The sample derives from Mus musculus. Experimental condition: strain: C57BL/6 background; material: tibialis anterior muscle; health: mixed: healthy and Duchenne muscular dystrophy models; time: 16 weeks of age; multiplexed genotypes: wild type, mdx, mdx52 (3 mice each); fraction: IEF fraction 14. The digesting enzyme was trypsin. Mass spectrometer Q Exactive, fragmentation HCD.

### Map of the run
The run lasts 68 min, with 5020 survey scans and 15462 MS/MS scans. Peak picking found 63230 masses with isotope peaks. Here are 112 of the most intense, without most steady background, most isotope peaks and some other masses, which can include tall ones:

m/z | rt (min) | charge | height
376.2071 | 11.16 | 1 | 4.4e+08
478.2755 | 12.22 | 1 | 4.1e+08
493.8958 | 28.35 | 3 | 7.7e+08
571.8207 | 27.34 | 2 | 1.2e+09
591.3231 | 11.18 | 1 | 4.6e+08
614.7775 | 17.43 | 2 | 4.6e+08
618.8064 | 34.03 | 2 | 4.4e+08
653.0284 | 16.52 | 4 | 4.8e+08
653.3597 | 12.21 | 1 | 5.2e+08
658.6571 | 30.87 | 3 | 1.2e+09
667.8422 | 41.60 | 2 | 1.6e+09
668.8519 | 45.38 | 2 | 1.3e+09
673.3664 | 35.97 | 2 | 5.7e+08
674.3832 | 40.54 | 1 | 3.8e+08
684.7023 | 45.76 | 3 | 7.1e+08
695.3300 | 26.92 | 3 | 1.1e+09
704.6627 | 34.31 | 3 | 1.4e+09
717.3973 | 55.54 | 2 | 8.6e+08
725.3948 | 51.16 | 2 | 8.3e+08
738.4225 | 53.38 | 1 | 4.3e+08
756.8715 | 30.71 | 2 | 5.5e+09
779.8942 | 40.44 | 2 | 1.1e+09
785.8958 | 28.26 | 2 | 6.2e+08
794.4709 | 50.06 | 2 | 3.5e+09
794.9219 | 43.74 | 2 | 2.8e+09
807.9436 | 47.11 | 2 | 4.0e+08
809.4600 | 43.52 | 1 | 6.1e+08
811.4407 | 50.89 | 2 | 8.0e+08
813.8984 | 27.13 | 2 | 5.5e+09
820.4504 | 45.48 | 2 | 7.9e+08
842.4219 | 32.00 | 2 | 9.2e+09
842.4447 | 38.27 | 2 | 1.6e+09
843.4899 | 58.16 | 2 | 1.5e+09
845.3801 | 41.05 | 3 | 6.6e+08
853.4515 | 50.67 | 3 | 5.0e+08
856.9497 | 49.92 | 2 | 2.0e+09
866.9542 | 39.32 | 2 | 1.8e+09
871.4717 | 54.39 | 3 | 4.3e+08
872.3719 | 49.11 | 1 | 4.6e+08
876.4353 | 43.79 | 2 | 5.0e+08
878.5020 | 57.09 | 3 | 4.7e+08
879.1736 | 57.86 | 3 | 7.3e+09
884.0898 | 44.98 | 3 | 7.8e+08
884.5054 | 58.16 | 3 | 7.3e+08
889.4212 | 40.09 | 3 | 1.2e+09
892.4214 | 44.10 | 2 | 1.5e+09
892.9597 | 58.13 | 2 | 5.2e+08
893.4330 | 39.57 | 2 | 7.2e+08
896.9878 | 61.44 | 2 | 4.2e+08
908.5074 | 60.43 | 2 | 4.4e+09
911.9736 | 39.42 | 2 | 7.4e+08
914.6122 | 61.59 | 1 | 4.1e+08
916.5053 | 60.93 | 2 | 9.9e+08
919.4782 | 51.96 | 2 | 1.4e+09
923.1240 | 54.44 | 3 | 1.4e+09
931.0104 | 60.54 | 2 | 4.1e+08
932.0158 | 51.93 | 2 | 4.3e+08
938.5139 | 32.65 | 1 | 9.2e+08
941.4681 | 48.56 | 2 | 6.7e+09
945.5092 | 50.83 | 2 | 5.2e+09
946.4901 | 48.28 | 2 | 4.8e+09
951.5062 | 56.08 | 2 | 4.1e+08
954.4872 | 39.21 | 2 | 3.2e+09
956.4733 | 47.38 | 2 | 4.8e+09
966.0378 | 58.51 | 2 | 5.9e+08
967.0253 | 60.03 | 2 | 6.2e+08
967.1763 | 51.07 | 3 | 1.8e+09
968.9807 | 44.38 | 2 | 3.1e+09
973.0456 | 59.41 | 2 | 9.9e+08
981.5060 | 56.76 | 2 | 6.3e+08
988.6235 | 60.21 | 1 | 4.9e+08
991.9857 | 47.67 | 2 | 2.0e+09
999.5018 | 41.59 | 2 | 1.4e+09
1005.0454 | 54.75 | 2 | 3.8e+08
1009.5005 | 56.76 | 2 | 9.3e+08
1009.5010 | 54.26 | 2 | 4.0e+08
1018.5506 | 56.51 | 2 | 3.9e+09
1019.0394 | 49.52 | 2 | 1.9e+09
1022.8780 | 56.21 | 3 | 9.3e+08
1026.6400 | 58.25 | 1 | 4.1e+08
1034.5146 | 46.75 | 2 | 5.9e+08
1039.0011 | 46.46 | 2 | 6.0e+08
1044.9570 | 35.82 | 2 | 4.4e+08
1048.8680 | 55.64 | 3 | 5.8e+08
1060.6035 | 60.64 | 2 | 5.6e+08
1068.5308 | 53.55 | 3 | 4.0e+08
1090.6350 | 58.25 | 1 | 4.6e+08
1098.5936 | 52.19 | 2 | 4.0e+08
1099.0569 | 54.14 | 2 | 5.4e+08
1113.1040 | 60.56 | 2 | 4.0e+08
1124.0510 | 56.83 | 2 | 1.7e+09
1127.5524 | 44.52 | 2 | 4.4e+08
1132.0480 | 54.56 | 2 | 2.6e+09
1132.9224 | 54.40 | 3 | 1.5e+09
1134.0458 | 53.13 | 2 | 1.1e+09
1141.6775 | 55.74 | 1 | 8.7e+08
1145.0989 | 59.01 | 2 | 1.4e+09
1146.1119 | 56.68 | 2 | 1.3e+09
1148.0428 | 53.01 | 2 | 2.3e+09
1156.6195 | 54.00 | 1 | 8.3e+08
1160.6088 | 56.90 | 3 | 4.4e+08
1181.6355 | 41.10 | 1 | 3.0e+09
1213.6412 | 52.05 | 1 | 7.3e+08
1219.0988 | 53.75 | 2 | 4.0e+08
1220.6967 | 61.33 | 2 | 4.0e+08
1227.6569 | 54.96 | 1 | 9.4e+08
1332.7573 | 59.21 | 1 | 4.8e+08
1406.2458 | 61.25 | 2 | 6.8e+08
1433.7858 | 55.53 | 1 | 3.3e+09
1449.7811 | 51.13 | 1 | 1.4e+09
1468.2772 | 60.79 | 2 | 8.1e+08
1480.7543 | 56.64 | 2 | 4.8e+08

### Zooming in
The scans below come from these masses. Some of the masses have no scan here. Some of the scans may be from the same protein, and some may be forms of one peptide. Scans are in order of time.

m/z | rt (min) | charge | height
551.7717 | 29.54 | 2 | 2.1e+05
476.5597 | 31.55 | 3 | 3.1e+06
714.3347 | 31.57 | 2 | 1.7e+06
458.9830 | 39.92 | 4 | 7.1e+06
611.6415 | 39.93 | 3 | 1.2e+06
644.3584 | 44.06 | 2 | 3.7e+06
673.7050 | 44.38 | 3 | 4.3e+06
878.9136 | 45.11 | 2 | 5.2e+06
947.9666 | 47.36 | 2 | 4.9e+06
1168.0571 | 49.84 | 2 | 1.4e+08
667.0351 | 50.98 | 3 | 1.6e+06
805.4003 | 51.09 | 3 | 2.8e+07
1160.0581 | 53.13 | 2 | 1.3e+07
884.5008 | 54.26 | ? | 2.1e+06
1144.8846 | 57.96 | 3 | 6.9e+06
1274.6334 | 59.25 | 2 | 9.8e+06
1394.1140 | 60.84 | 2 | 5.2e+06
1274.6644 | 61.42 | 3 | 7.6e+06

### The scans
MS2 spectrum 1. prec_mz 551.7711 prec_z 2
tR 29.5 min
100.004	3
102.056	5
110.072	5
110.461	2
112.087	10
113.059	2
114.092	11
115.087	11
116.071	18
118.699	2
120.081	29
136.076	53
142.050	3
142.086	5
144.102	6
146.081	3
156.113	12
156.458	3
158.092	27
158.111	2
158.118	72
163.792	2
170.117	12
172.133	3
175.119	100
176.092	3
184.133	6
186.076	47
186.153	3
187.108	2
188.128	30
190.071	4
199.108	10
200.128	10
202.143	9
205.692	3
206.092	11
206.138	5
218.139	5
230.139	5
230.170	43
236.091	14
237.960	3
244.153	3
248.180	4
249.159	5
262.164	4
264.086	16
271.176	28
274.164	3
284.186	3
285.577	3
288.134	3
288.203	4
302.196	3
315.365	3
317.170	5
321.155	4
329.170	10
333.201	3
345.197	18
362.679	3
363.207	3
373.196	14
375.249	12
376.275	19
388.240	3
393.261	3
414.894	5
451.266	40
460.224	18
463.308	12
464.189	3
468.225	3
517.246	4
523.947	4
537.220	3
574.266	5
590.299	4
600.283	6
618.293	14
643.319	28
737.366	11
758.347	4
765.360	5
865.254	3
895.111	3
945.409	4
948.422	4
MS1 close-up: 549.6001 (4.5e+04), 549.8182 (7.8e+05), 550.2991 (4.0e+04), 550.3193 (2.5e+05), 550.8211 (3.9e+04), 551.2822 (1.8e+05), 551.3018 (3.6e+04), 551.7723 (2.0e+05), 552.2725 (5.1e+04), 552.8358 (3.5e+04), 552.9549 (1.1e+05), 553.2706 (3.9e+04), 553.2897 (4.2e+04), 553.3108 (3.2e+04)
Interpreted peaks: {"175.119": "y1", "136.076": "Y immonium", "230.170": "whole tag", "120.081": "F immonium", "643.319": "y5", "158.092": "y1-NH3", "460.224": "b2", "345.197": "b1", "618.293": "b4", "737.366": "a5", "112.087": "R-NH3 immonium", "600.283": "b4-H2O", "765.360": "b5", "590.299": "a4", "758.347": "y6", "517.246": "b3", "321.155": "y2-NH3", "468.225": "y3-NH3"}
Match: (tmt)-DDGTFYR
Reliability: 98%
Not ruled out: none found

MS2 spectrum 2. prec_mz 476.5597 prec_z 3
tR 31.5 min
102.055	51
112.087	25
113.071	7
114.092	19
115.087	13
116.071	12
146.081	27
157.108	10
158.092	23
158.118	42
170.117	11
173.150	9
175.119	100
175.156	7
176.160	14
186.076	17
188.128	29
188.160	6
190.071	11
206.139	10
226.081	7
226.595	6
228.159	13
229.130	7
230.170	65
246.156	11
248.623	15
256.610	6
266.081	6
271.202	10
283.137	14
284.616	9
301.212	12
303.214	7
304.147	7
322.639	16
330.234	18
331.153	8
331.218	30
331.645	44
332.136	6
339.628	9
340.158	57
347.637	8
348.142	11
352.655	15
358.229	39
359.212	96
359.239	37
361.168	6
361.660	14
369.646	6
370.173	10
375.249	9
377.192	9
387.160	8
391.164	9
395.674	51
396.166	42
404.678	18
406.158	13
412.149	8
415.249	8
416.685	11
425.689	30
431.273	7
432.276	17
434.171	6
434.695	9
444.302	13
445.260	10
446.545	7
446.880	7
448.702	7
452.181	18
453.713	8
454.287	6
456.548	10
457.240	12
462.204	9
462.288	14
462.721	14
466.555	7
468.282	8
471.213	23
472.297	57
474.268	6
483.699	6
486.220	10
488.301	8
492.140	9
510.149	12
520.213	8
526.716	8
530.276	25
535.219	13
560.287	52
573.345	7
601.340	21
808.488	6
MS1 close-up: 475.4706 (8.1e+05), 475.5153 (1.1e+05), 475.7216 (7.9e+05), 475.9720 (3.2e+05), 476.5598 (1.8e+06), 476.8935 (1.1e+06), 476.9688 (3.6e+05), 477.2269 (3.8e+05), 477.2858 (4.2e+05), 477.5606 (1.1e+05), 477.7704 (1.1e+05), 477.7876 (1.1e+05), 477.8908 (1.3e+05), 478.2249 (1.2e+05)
Interpreted peaks: {"175.119": "y1", "230.170": "whole tag", "560.287": "b3", "102.055": "E immonium", "358.229": "b1", "359.239": "y3", "425.689": "y7-H2O++", "112.087": "R-NH3 immonium", "158.092": "y1-NH3", "330.234": "a1", "361.660": "y6-NH3++", "510.149": "internal ENLD(ca)", "246.156": "y2", "445.260": "b2", "370.173": "y6++", "157.108": "y1-H2O", "434.695": "y7++", "526.716": "y9-H2O++", "304.147": "y5-H2O++", "229.130": "y2-NH3", "483.699": "y8-NH3++", "256.610": "y4++", "361.168": "y6-H2O++"}
Match: (tmt)-QSDENLDLAR plus a calcium ion in place of two protons (+37.947 Da), site not determined
Reliability: 90%
Not ruled out: none found

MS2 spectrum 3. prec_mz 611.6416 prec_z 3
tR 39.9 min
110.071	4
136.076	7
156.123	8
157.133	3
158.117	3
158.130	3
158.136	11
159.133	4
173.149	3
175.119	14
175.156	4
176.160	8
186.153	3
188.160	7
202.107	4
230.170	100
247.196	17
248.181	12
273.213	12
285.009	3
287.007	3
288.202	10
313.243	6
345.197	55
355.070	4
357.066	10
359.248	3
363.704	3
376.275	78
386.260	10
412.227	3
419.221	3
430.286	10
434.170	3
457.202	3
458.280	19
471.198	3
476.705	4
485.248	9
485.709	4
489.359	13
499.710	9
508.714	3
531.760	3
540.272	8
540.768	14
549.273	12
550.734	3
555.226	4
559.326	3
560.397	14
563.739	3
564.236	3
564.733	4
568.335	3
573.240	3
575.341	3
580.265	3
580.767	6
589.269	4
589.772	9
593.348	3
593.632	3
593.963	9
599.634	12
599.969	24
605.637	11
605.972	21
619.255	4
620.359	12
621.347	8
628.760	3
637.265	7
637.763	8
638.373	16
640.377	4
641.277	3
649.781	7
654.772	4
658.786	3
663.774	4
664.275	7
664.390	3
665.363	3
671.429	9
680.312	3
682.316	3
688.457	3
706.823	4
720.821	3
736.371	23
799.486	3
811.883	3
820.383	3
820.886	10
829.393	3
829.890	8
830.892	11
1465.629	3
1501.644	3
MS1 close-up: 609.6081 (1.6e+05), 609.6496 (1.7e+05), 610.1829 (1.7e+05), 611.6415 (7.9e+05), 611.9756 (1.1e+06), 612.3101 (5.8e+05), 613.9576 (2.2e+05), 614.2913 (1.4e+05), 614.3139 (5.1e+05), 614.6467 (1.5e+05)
Interpreted peaks: {"230.170": "whole tag", "376.275": "y1", "345.197": "b1", "736.371": "b4", "605.972": "prec-NH3+++", "458.280": "b2", "540.768": "y8-NH3++", "560.397": "y3", "489.359": "y2", "549.273": "y8++", "605.637": "prec-H2O+++", "430.286": "a2", "485.248": "y7++", "671.429": "y4-NH3", "540.272": "y8-H2O++", "621.347": "b3", "136.076": "Y immonium", "359.248": "y1-NH3", "419.221": "y5-H2O++", "688.457": "y4", "593.348": "a3"}
Match: (tmt)-DIYDQGGEQAIK(tmt), carrying a calcium ion in place of two protons (+37.947 Da) at an undetermined site
Reliability: 90%
Not ruled out: none found

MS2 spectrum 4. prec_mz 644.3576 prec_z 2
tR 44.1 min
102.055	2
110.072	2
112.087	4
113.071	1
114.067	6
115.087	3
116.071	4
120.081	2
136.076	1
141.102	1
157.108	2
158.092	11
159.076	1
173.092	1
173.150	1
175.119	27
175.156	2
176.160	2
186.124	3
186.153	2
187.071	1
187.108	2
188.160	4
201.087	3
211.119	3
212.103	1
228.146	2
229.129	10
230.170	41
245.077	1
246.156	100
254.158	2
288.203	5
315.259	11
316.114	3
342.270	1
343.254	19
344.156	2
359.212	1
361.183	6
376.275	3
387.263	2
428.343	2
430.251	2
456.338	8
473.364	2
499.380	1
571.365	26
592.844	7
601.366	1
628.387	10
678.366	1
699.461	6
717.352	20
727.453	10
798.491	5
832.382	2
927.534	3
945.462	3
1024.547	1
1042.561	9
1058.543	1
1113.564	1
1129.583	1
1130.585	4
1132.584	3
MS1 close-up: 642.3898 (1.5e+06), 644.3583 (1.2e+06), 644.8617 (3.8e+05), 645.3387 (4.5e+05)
Interpreted peaks: {"246.156": "y2", "230.170": "whole tag", "175.119": "y1", "571.365": "b3", "717.352": "y7", "343.254": "b1", "315.259": "a1", "158.092": "y1-NH3", "628.387": "b4", "727.453": "b5", "229.129": "y2-NH3", "1042.561": "b8", "456.338": "b2", "699.461": "a5", "361.183": "y3", "798.491": "b6", "112.087": "R-NH3 immonium", "945.462": "y9", "927.534": "b7", "201.087": "internal AE", "316.114": "internal AED", "157.108": "y1-H2O", "102.055": "E immonium", "228.146": "y2-H2O", "832.382": "y8", "428.343": "a2", "344.156": "y3-NH3", "1024.547": "b8-H2O", "187.071": "internal DA", "159.076": "internal DA-CO", "245.077": "internal ED", "173.092": "internal AE-CO"}
Match: (tmt)-LLDGVAEDAR
Reliability: 99%
Not ruled out: none found

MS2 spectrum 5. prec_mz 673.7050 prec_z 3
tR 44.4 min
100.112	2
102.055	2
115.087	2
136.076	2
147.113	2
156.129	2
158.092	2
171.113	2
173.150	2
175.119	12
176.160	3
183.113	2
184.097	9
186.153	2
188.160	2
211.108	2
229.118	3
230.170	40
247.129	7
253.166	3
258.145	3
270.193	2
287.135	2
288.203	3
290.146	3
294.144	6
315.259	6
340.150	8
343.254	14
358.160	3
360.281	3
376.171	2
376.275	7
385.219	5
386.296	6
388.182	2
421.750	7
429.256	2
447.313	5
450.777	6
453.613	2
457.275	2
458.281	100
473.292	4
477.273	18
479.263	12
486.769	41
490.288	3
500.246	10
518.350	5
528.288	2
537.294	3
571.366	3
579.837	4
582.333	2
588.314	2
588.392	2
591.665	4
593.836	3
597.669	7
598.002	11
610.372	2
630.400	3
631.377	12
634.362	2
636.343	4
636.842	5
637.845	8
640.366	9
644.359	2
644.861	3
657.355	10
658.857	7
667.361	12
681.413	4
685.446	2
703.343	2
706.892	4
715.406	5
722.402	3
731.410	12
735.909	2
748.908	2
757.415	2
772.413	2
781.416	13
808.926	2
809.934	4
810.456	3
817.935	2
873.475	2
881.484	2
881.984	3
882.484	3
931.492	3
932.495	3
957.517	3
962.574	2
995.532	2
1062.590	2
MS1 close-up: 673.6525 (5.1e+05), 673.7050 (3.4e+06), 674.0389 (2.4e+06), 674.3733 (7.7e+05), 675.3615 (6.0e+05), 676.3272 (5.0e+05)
Interpreted peaks: {"458.281": "b2", "230.170": "whole tag", "343.254": "b1", "781.416": "y10++", "479.263": "b6++", "500.246": "internal DLRD", "376.275": "y1", "421.750": "b5++", "315.259": "a1", "385.219": "internal DLR", "253.166": "y2++", "571.366": "b3", "957.517": "b6", "772.413": "y10-H2O++", "1062.590": "y6", "102.055": "E immonium"}
Match: (tmt)-LDLRDDK(succ)DTIEK(tmt)
Reliability: 70%
Not ruled out: none found

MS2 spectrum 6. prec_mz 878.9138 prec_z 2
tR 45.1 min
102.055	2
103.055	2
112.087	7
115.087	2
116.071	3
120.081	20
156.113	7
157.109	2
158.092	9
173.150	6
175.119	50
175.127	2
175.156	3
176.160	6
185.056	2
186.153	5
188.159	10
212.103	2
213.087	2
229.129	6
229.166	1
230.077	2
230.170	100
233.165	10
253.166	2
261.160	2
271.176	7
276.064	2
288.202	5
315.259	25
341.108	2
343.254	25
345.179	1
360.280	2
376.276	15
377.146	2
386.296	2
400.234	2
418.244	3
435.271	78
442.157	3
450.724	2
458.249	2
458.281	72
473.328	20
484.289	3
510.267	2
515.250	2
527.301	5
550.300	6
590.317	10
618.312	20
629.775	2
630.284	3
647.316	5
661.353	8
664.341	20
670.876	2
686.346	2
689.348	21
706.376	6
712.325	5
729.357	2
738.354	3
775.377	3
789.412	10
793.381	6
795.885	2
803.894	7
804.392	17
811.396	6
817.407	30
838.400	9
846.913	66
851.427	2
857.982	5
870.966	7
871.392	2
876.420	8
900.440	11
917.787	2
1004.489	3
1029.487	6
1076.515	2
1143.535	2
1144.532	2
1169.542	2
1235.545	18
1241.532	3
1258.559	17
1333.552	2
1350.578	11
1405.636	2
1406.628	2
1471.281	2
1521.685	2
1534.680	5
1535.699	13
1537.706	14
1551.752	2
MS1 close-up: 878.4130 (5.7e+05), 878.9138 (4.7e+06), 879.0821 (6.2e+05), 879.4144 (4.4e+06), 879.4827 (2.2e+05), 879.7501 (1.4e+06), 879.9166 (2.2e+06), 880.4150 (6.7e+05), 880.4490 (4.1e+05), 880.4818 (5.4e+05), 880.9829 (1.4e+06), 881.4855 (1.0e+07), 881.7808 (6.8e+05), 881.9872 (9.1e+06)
Interpreted peaks: {"230.170": "whole tag", "435.271": "y3", "458.281": "b2", "846.913": "prec-CH4SO++", "175.119": "y1", "817.407": "b5", "315.259": "a1", "343.254": "b1", "689.348": "b4", "120.081": "F immonium", "618.312": "b3", "664.341": "y5", "1235.545": "y10-CH4SO", "1258.559": "b9-CH4SO", "1350.578": "y11-CH4SO", "900.440": "b6-CH4SO", "233.165": "internal FL-CO", "789.412": "a5", "590.317": "a3", "158.092": "y1-NH3", "876.420": "y7-CH4SO", "661.353": "a4", "112.087": "R-NH3 immonium", "271.176": "y2-NH3", "793.381": "y6", "550.300": "y4", "1029.487": "b7-CH4SO", "647.316": "y5-NH3", "288.202": "y2", "775.377": "y6-H2O", "418.244": "y3-NH3", "261.160": "internal FL", "157.109": "y1-H2O", "377.146": "internal NDF", "230.077": "internal ND", "1144.532": "b8-CH4SO isotope", "1143.535": "b8-CH4SO", "276.064": "internal DC(cam)", "102.055": "E immonium"}
Match: (tmt)-LDC(cam)AQM(ox)ENDFLR
Reliability: 99%
Not ruled out: none found

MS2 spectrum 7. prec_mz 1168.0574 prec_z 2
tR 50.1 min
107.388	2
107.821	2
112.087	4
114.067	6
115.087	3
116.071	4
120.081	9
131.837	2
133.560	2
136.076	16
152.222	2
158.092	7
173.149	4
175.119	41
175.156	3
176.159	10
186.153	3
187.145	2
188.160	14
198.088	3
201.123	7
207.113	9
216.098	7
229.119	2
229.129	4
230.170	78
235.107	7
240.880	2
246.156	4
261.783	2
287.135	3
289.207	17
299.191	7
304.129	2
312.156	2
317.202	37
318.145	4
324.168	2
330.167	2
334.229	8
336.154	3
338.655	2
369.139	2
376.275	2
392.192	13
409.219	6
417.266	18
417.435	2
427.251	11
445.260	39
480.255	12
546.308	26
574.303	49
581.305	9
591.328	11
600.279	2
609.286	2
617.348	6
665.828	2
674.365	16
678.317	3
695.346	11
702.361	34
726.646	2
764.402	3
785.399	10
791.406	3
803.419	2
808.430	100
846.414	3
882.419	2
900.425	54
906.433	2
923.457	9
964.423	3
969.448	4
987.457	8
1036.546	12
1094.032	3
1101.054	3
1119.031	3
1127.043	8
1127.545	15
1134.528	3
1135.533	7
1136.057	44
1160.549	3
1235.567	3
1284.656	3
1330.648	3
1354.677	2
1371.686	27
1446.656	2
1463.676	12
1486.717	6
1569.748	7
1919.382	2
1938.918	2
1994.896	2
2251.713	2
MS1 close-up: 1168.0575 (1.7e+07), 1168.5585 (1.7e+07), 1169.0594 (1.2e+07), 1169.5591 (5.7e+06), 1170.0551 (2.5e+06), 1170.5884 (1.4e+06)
Interpreted peaks: {"808.430": "y7", "230.170": "whole tag", "900.425": "b6-CH4SO", "574.303": "b3", "1136.057": "prec-CH4SO++", "175.119": "y1", "445.260": "b2", "317.202": "b1", "702.361": "b4", "1371.686": "y12", "546.308": "a3", "417.266": "a2", "289.207": "a1", "674.365": "a4", "136.076": "Y immonium", "392.192": "y3-NH3", "1463.676": "b11-CH4SO", "1036.546": "y9", "480.255": "y4", "695.346": "y6", "427.251": "b2-H2O", "785.399": "b5-CH4SO", "923.457": "y8", "207.113": "internal SF-CO", "120.081": "F immonium", "581.305": "y5", "987.457": "b7-CH4SO", "216.098": "internal NT", "158.092": "y1-NH3", "1569.748": "y14-CH4SO", "235.107": "internal SF", "201.123": "internal LD-CO", "409.219": "y3", "1486.717": "y13", "246.156": "y2", "318.145": "internal SFT-H2O", "229.129": "y2-NH3", "112.087": "R-NH3 immonium", "678.317": "y6-NH3", "1284.656": "y11", "287.135": "internal NTA", "198.088": "internal NT-H2O", "1134.528": "b8-CH4SO", "336.154": "internal SFT", "791.406": "y7-NH3", "1235.567": "b9-CH4SO", "964.423": "b6", "330.167": "internal TLD", "312.156": "internal TLD-H2O", "229.119": "internal LD", "906.433": "y8-NH3"}
Match: (tmt)-SQEQM(ox)DSFTLDINTAYAR
Reliability: 99%
Not ruled out: none found

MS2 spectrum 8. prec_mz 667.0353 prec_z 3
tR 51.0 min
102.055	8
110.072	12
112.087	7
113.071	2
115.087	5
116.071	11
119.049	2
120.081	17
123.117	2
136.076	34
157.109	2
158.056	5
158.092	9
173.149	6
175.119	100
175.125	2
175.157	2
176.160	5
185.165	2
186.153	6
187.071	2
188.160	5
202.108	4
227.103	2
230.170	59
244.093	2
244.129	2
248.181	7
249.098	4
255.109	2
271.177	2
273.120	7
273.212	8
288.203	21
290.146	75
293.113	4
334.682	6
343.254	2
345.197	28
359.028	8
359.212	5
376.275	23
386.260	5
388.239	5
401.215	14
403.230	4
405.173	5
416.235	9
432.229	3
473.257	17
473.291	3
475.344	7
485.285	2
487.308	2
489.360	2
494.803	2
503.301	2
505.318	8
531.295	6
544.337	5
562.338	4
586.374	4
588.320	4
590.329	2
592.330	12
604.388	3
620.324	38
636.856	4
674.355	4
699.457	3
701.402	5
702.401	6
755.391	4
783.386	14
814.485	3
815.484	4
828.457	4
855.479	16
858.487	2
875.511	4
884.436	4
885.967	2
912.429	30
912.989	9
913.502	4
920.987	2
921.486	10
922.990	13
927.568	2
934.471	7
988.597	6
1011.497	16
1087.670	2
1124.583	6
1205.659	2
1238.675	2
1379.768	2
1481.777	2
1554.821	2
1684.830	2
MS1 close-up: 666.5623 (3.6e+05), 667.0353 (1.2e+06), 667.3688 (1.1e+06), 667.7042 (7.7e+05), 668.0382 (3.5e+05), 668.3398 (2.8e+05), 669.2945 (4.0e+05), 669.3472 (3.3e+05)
Interpreted peaks: {"175.119": "y1", "290.146": "y2", "230.170": "whole tag", "620.324": "b4", "136.076": "Y immonium", "912.429": "b6", "345.197": "b1", "120.081": "F immonium", "473.257": "b3", "855.479": "b11++", "1011.497": "b7", "783.386": "b5", "592.330": "a4", "416.235": "b2", "158.092": "y1-NH3", "912.989": "b12++", "102.055": "E immonium", "273.120": "y2-NH3", "112.087": "R-NH3 immonium", "988.597": "y6", "1124.583": "b8", "544.337": "y7++", "388.239": "a2", "701.402": "internal LK(tmt)DD", "405.173": "y3", "755.391": "a5", "293.113": "internal YE", "875.511": "y5", "586.374": "internal LK(tmt)D", "884.436": "a6", "588.320": "internal K(tmt)DD", "699.457": "internal ILK(tmt)D", "473.291": "internal K(tmt)D", "157.109": "y1-H2O", "1379.768": "y9", "494.803": "y6++", "1087.670": "y7", "858.487": "y5-NH3"}
Match: (tmt)-DAGFYEVILK(tmt)DDR
Reliability: 99%
Not ruled out: none found

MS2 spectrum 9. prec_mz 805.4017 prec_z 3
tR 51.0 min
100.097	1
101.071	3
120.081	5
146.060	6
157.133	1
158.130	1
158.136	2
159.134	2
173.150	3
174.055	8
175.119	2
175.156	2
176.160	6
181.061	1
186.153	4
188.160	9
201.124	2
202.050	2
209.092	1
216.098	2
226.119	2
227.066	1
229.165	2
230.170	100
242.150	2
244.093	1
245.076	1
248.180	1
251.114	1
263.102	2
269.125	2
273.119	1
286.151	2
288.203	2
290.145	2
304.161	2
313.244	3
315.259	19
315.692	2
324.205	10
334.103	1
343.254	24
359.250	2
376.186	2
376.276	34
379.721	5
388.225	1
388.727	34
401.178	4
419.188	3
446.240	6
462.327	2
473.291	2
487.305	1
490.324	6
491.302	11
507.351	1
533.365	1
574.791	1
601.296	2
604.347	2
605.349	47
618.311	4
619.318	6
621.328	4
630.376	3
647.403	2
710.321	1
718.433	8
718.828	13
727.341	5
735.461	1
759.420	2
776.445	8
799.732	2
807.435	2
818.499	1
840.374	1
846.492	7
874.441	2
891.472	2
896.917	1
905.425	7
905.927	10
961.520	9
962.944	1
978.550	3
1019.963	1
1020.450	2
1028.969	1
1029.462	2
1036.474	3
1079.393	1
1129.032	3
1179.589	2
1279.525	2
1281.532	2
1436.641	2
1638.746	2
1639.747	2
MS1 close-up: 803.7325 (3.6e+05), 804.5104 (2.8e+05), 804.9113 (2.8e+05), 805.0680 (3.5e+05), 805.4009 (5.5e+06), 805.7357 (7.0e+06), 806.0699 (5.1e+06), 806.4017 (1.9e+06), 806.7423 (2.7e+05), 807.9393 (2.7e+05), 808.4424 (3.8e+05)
Interpreted peaks: {"230.170": "whole tag", "605.349": "b3", "376.276": "y1", "388.727": "y4++", "343.254": "b1", "315.259": "a1", "718.828": "y9-NH3++", "491.302": "y2", "324.205": "y3++", "905.927": "y12++ isotope", "961.520": "b6", "776.445": "y4", "718.433": "b4", "846.492": "b5", "905.425": "y12++", "490.324": "b2", "446.240": "y5++", "379.721": "y4-H2O++", "727.341": "y9++", "120.081": "F immonium", "618.311": "y8++", "401.178": "internal DER", "630.376": "y3-NH3", "1036.474": "y14++", "101.071": "Q immonium", "263.102": "internal FD", "891.472": "y5", "473.291": "y2-H2O", "759.420": "y4-NH3", "1639.747": "b11 isotope", "315.692": "y3-NH3++", "462.327": "a2", "647.403": "y3", "874.441": "y5-NH3", "1638.746": "b11", "242.150": "internal LQ", "799.732": "prec-NH3+++", "286.151": "internal ER", "1436.641": "y9-NH3", "359.250": "y1-NH3", "376.186": "internal FDL", "1179.589": "b7", "216.098": "internal SQ", "840.374": "y11-NH3++", "244.093": "internal QD", "245.076": "internal ED", "227.066": "internal ED-H2O", "896.917": "y12-NH3++", "334.103": "internal DW(diox)", "1019.963": "b14++", "574.791": "y7++", "962.944": "y13++", "818.499": "a5"}
Match: (tmt)-IFDLQDW(diox)SQEDERDK(tmt)
Reliability: 90%
Not ruled out: none found

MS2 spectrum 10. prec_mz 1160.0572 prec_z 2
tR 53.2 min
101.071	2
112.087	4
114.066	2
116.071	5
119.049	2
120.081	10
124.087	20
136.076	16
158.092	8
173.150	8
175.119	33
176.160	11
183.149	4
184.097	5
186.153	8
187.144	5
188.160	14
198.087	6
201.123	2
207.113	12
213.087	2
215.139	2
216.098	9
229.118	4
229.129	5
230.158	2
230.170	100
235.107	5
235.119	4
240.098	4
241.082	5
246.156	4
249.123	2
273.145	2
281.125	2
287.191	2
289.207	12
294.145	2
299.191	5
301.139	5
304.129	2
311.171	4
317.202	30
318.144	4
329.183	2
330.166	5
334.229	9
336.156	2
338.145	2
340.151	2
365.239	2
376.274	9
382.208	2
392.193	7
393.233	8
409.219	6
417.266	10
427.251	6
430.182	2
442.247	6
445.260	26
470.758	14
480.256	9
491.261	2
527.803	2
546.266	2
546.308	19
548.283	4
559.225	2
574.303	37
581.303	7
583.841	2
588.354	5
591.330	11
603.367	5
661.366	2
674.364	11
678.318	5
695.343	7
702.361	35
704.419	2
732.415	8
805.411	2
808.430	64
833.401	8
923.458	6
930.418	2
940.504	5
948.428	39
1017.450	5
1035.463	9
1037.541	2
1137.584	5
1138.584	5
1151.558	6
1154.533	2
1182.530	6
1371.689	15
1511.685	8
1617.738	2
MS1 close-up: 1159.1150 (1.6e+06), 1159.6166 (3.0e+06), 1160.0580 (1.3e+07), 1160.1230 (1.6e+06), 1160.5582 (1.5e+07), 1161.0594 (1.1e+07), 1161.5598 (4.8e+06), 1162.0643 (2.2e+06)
Compared with scan 7, the neutral mass is about 16.00 Da lighter. Shared peaks include that scan's y2, y3, y4, y5, y6, y7, y8 and y12. Moved by the same mass: scan 7's b6 to 948.428.
Interpreted peaks: {"230.170": "whole tag", "808.430": "y7", "948.428": "b6", "574.303": "b3", "702.361": "b4", "175.119": "y1", "317.202": "b1", "445.260": "b2", "546.308": "a3", "136.076": "Y immonium", "1371.689": "y12", "289.207": "a1", "207.113": "internal SF-CO", "674.364": "a4", "120.081": "F immonium", "417.266": "a2", "216.098": "internal NT", "1035.463": "b7", "480.256": "y4", "158.092": "y1-NH3", "1511.685": "b11", "833.401": "b5", "581.303": "y5", "392.193": "y3-NH3", "695.343": "y6", "409.219": "y3", "427.251": "b2-H2O", "923.458": "y8", "198.087": "internal NT-H2O", "1182.530": "b8", "229.129": "y2-NH3", "187.144": "internal TL-CO", "235.107": "internal SF", "1138.584": "y10 isotope", "330.166": "internal TLD", "678.318": "y6-NH3", "1137.584": "y10", "1017.450": "b7-H2O", "318.144": "internal SFT-H2O", "229.118": "internal LD", "112.087": "R-NH3 immonium", "246.156": "y2", "311.171": "internal INT-H2O", "336.156": "internal SFT", "215.139": "internal TL", "101.071": "Q immonium", "201.123": "internal LD-CO", "1154.533": "a8", "930.418": "b6-H2O", "329.183": "internal INT", "249.123": "internal FT", "805.411": "a5"}
Match: (tmt)-SQEQMDSFTLDINTAYAR
Reliability: 99%
Not ruled out: none found

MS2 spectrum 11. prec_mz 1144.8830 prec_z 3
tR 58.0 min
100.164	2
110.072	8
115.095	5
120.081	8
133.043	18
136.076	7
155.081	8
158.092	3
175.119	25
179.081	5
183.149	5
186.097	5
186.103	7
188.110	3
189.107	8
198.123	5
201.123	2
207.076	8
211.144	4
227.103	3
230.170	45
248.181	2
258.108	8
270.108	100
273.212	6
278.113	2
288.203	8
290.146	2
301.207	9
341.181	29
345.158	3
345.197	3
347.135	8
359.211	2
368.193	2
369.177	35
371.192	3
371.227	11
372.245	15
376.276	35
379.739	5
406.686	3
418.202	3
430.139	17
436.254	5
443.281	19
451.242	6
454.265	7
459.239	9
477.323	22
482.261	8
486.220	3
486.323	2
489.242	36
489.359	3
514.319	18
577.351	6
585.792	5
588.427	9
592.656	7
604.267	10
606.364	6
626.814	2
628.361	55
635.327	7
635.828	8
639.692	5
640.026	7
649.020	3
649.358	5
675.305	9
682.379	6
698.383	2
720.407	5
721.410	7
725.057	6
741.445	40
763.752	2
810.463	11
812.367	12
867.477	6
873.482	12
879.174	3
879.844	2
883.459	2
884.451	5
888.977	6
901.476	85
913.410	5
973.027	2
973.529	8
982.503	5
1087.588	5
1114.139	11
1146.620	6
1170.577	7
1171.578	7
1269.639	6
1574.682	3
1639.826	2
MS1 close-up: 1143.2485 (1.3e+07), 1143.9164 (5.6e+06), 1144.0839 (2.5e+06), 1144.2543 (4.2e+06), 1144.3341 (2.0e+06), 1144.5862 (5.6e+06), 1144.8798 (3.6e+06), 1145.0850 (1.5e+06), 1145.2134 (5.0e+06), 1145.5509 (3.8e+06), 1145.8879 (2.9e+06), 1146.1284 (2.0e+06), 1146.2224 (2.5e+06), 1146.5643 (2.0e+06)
Interpreted peaks: {"270.108": "internal PGD", "901.476": "b7", "628.361": "b5", "230.170": "whole tag", "741.445": "b6", "489.242": "y4", "369.177": "internal PGDV", "175.119": "y1", "443.281": "b3", "514.319": "b4", "133.043": "C(cam) immonium", "430.139": "internal C(cam)PGD", "372.245": "b2", "873.482": "a7", "812.367": "y7", "604.267": "y5", "301.207": "b1", "675.305": "y6", "482.261": "internal PGDVI", "110.072": "H immonium", "120.081": "F immonium", "258.108": "internal ADA", "1171.578": "b10 isotope", "1170.577": "b10", "273.212": "a1", "1269.639": "b11", "884.451": "b7-NH3", "913.410": "y8", "418.202": "y3", "406.686": "y7++", "158.092": "y1-NH3", "1574.682": "y15-CH4SO", "883.459": "b7-H2O", "290.146": "y2", "486.323": "a4"}
Match: (tmt)-AAAANLC(cam)PGDVILAIDGFGTESM(ox)THADAQDR
Reliability: 99%
Not ruled out: none found

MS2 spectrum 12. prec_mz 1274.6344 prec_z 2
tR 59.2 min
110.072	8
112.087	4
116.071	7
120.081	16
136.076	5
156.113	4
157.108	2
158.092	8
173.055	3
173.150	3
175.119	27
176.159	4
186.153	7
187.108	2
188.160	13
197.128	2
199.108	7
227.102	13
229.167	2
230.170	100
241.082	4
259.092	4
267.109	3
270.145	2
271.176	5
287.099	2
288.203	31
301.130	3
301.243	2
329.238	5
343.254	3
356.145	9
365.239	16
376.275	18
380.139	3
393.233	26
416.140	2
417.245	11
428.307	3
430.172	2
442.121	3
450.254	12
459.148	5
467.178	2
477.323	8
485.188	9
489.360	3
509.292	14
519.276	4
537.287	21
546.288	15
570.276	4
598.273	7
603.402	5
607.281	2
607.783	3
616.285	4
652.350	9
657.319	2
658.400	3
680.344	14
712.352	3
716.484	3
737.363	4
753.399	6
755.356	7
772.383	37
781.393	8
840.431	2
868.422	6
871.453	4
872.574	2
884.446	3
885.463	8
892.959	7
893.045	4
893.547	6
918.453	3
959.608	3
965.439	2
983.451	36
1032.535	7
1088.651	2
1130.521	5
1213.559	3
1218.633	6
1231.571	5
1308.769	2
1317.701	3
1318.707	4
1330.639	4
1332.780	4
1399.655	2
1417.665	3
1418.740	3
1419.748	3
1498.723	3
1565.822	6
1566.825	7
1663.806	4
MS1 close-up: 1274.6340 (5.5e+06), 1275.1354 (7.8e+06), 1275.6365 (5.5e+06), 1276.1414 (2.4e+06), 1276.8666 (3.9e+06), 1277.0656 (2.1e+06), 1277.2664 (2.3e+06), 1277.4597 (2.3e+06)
Interpreted peaks: {"230.170": "whole tag", "772.383": "y6", "983.451": "b7", "288.203": "y2", "175.119": "y1", "393.233": "b1", "537.287": "b3", "365.239": "a1", "120.081": "F immonium", "546.288": "y4", "680.344": "b4", "509.292": "a3", "227.102": "internal PE", "450.254": "b2", "417.245": "y3", "356.145": "internal PEE", "652.350": "a4", "485.188": "internal PEEE", "781.393": "b5", "158.092": "y1-NH3", "885.463": "y7", "1032.535": "y8", "598.273": "internal PEEEL", "1566.825": "y13 isotope", "199.108": "internal PE-CO", "755.356": "y6-NH3", "1565.822": "y13", "753.399": "a5", "868.422": "b6", "1218.633": "y10", "271.176": "y2-NH3", "1231.571": "b9", "1130.521": "b8", "136.076": "Y immonium", "1318.707": "y11 isotope", "1330.639": "b10", "241.082": "internal EE-H2O", "112.087": "R-NH3 immonium", "519.276": "b3-H2O", "259.092": "internal EE", "1663.806": "b13", "1417.665": "b11", "1317.701": "y11", "884.446": "y15++", "1419.748": "y12 isotope", "1498.723": "b12-H2O", "1418.740": "y12", "1213.559": "b9-H2O", "657.319": "y5-H2O", "157.108": "y1-H2O", "840.431": "a6", "1399.655": "b11-H2O", "187.108": "internal VS", "965.439": "b7-H2O"}
Match: (tmt)-YGSE(me)TSDFTVSVFIPEEELR
Reliability: 90%
Not ruled out: none found

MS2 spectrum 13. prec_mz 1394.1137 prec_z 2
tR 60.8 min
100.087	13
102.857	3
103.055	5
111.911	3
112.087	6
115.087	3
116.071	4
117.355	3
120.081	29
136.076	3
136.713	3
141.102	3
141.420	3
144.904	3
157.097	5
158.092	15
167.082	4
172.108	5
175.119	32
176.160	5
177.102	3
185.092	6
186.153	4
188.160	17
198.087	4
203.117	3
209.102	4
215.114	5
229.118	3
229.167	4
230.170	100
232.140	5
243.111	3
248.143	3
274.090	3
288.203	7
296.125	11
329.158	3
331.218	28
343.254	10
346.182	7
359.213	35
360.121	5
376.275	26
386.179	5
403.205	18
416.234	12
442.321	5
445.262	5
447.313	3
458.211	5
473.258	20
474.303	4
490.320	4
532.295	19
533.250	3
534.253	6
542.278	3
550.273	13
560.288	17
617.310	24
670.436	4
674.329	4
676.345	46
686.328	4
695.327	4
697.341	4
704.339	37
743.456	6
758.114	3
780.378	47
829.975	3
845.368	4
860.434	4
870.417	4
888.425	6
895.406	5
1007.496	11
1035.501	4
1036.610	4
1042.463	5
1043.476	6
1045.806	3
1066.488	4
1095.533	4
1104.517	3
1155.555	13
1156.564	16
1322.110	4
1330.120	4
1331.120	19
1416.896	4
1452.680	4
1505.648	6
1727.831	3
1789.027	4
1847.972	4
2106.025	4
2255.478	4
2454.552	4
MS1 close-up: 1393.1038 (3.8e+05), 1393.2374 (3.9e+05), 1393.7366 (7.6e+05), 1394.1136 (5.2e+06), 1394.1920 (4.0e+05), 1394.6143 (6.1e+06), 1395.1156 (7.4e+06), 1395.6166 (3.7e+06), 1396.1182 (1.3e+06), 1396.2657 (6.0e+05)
Interpreted peaks: {"230.170": "whole tag", "780.378": "y8-CH4SO", "676.345": "a6", "704.339": "b6", "359.213": "b1", "175.119": "y1", "120.081": "F immonium", "331.218": "a1", "617.310": "b5", "473.258": "b3", "532.295": "a4", "403.205": "y5", "560.288": "b4", "1156.564": "y11-CH4SO isotope", "158.092": "y1-NH3", "550.273": "y6", "1155.555": "y11-CH4SO", "416.234": "b2", "1007.496": "a9", "346.182": "y4", "888.425": "b8", "112.087": "R-NH3 immonium", "232.140": "y2", "445.262": "a3", "215.114": "y2-NH3", "895.406": "y9-CH4SO", "386.179": "y5-NH3", "360.121": "internal PM(ox)D", "697.341": "y7", "860.434": "a8", "1035.501": "b9", "870.417": "b8-H2O", "686.328": "b6-H2O", "533.250": "y6-NH3", "1104.517": "b10-H2O", "542.278": "b4-H2O", "329.158": "y4-NH3"}
Match: (tmt)-EGGSGSPSFSSPM(ox)DIFDM(ox)FFGGGGR
Reliability: 99%
Not ruled out: none found

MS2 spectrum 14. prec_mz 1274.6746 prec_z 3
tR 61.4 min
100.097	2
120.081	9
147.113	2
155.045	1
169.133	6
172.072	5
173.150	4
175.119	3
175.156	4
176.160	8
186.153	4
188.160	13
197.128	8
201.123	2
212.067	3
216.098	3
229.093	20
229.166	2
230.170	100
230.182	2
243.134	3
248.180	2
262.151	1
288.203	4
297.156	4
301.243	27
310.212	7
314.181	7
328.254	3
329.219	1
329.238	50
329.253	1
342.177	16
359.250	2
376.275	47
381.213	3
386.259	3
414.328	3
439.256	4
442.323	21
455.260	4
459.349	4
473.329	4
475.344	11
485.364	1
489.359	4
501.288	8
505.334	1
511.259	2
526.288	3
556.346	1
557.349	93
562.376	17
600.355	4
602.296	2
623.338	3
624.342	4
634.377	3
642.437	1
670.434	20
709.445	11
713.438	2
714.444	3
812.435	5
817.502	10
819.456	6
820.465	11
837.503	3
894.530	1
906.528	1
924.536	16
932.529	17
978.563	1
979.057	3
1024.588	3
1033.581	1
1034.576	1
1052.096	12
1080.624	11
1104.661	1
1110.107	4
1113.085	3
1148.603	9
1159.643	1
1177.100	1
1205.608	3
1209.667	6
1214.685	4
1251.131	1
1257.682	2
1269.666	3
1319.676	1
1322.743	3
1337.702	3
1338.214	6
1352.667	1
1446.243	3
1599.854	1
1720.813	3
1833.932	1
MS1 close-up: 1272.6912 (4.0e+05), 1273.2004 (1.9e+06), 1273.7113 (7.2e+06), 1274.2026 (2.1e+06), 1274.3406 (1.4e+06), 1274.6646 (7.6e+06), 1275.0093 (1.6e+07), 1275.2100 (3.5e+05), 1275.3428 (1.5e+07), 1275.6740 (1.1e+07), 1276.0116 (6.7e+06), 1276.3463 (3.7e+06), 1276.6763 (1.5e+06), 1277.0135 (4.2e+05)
Interpreted peaks: {"230.170": "whole tag", "557.349": "b3", "329.238": "b1", "376.275": "y1", "301.243": "a1", "442.323": "b2", "229.093": "internal GNG", "670.434": "b4", "932.529": "b6", "562.376": "y3", "924.536": "y6", "1052.096": "y14++", "475.344": "y2", "709.445": "y4", "1080.624": "y8", "817.502": "b5", "1148.603": "b8", "120.081": "F immonium", "1338.214": "y20++ isotope", "1209.667": "y9", "172.072": "internal GN", "414.328": "a2", "634.377": "internal FK(tmt)E", "243.134": "internal IE", "1322.743": "y10", "837.503": "y5", "216.098": "internal SQ", "1337.702": "y20++", "979.057": "y13++ isotope", "359.250": "y1-NH3", "642.437": "a4", "1177.100": "b17++", "505.334": "internal FK(tmt)", "1319.676": "b10", "1034.576": "b7 isotope", "1033.581": "b7", "978.563": "y13++", "906.528": "y6-H2O"}
Match: (tmt)-VIDIFDTDGNGEVDFK(tmt)EFIEGVSQFSVK(tmt)
Reliability: 99%
Not ruled out: none found

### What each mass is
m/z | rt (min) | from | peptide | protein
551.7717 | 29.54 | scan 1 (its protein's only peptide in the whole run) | (tmt)-DDGTFYR | Rgs6 (or a close relative) (rests on one peptide)
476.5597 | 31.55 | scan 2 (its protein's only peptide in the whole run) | (tmt)-QSDENLDLAR with a calcium ion in place of two protons (+37.947 Da) (unlocalised) | Lonp1 (rests on one peptide)
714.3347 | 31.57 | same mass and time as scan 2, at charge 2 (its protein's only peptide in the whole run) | (tmt)-QSDENLDLAR, carrying a calcium ion in place of two protons (+37.947 Da) at an undetermined site | Lonp1 (rests on one peptide)
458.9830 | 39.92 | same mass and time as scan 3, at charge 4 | (tmt)-DIYDQGGEQAIK(tmt) and a calcium ion in place of two protons (+37.947 Da), position not fixed by the fragments | Dnaja4
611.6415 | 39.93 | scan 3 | (tmt)-DIYDQGGEQAIK(tmt) with a calcium ion in place of two protons (+37.947 Da) (unlocalised) | Dnaja4
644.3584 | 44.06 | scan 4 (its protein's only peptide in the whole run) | (tmt)-LLDGVAEDAR | Pkd2 (rests on one peptide)
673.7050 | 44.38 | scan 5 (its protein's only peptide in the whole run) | (tmt)-LDLRDDK(succ)DTIEK(tmt) (uncertain) | Rac1 (or a close relative), if the peptide is right (rests on one peptide)
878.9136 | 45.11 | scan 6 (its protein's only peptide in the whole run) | (tmt)-LDC(cam)AQM(ox)ENDFLR | Myo18b (rests on one peptide)
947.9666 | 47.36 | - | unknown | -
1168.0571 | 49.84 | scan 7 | (tmt)-SQEQM(ox)DSFTLDINTAYAR | Immt
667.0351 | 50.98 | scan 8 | (tmt)-DAGFYEVILK(tmt)DDR | Myom1
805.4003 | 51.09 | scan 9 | (tmt)-IFDLQDW(diox)SQEDERDK(tmt) | Sucla2
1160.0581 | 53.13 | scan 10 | (tmt)-SQEQMDSFTLDINTAYAR | Immt
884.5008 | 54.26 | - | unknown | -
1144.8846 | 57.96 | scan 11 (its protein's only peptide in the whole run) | (tmt)-AAAANLC(cam)PGDVILAIDGFGTESM(ox)THADAQDR | Pdlim3 (rests on one peptide)
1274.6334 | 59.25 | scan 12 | (tmt)-YGSE(me)TSDFTVSVFIPEEELR | Myom1
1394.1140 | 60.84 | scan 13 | (tmt)-EGGSGSPSFSSPM(ox)DIFDM(ox)FFGGGGR | Dnaja4
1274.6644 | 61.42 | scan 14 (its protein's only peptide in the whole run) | (tmt)-VIDIFDTDGNGEVDFK(tmt)EFIEGVSQFSVK(tmt) | Ppp3r1 (rests on one peptide)

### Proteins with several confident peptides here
- Scans 3 and 13: 2 peptides of DnaJ homolog subfamily A member 4 (Dnaja4, Q9JMC3). These scans cover residues 62-98 of its 397 residues.
- Scans 8 and 12: 2 peptides of Myomesin-1 (Myom1, Q62234). These scans cover residues 1404-1416 and 1634-1653 of its 1667 residues.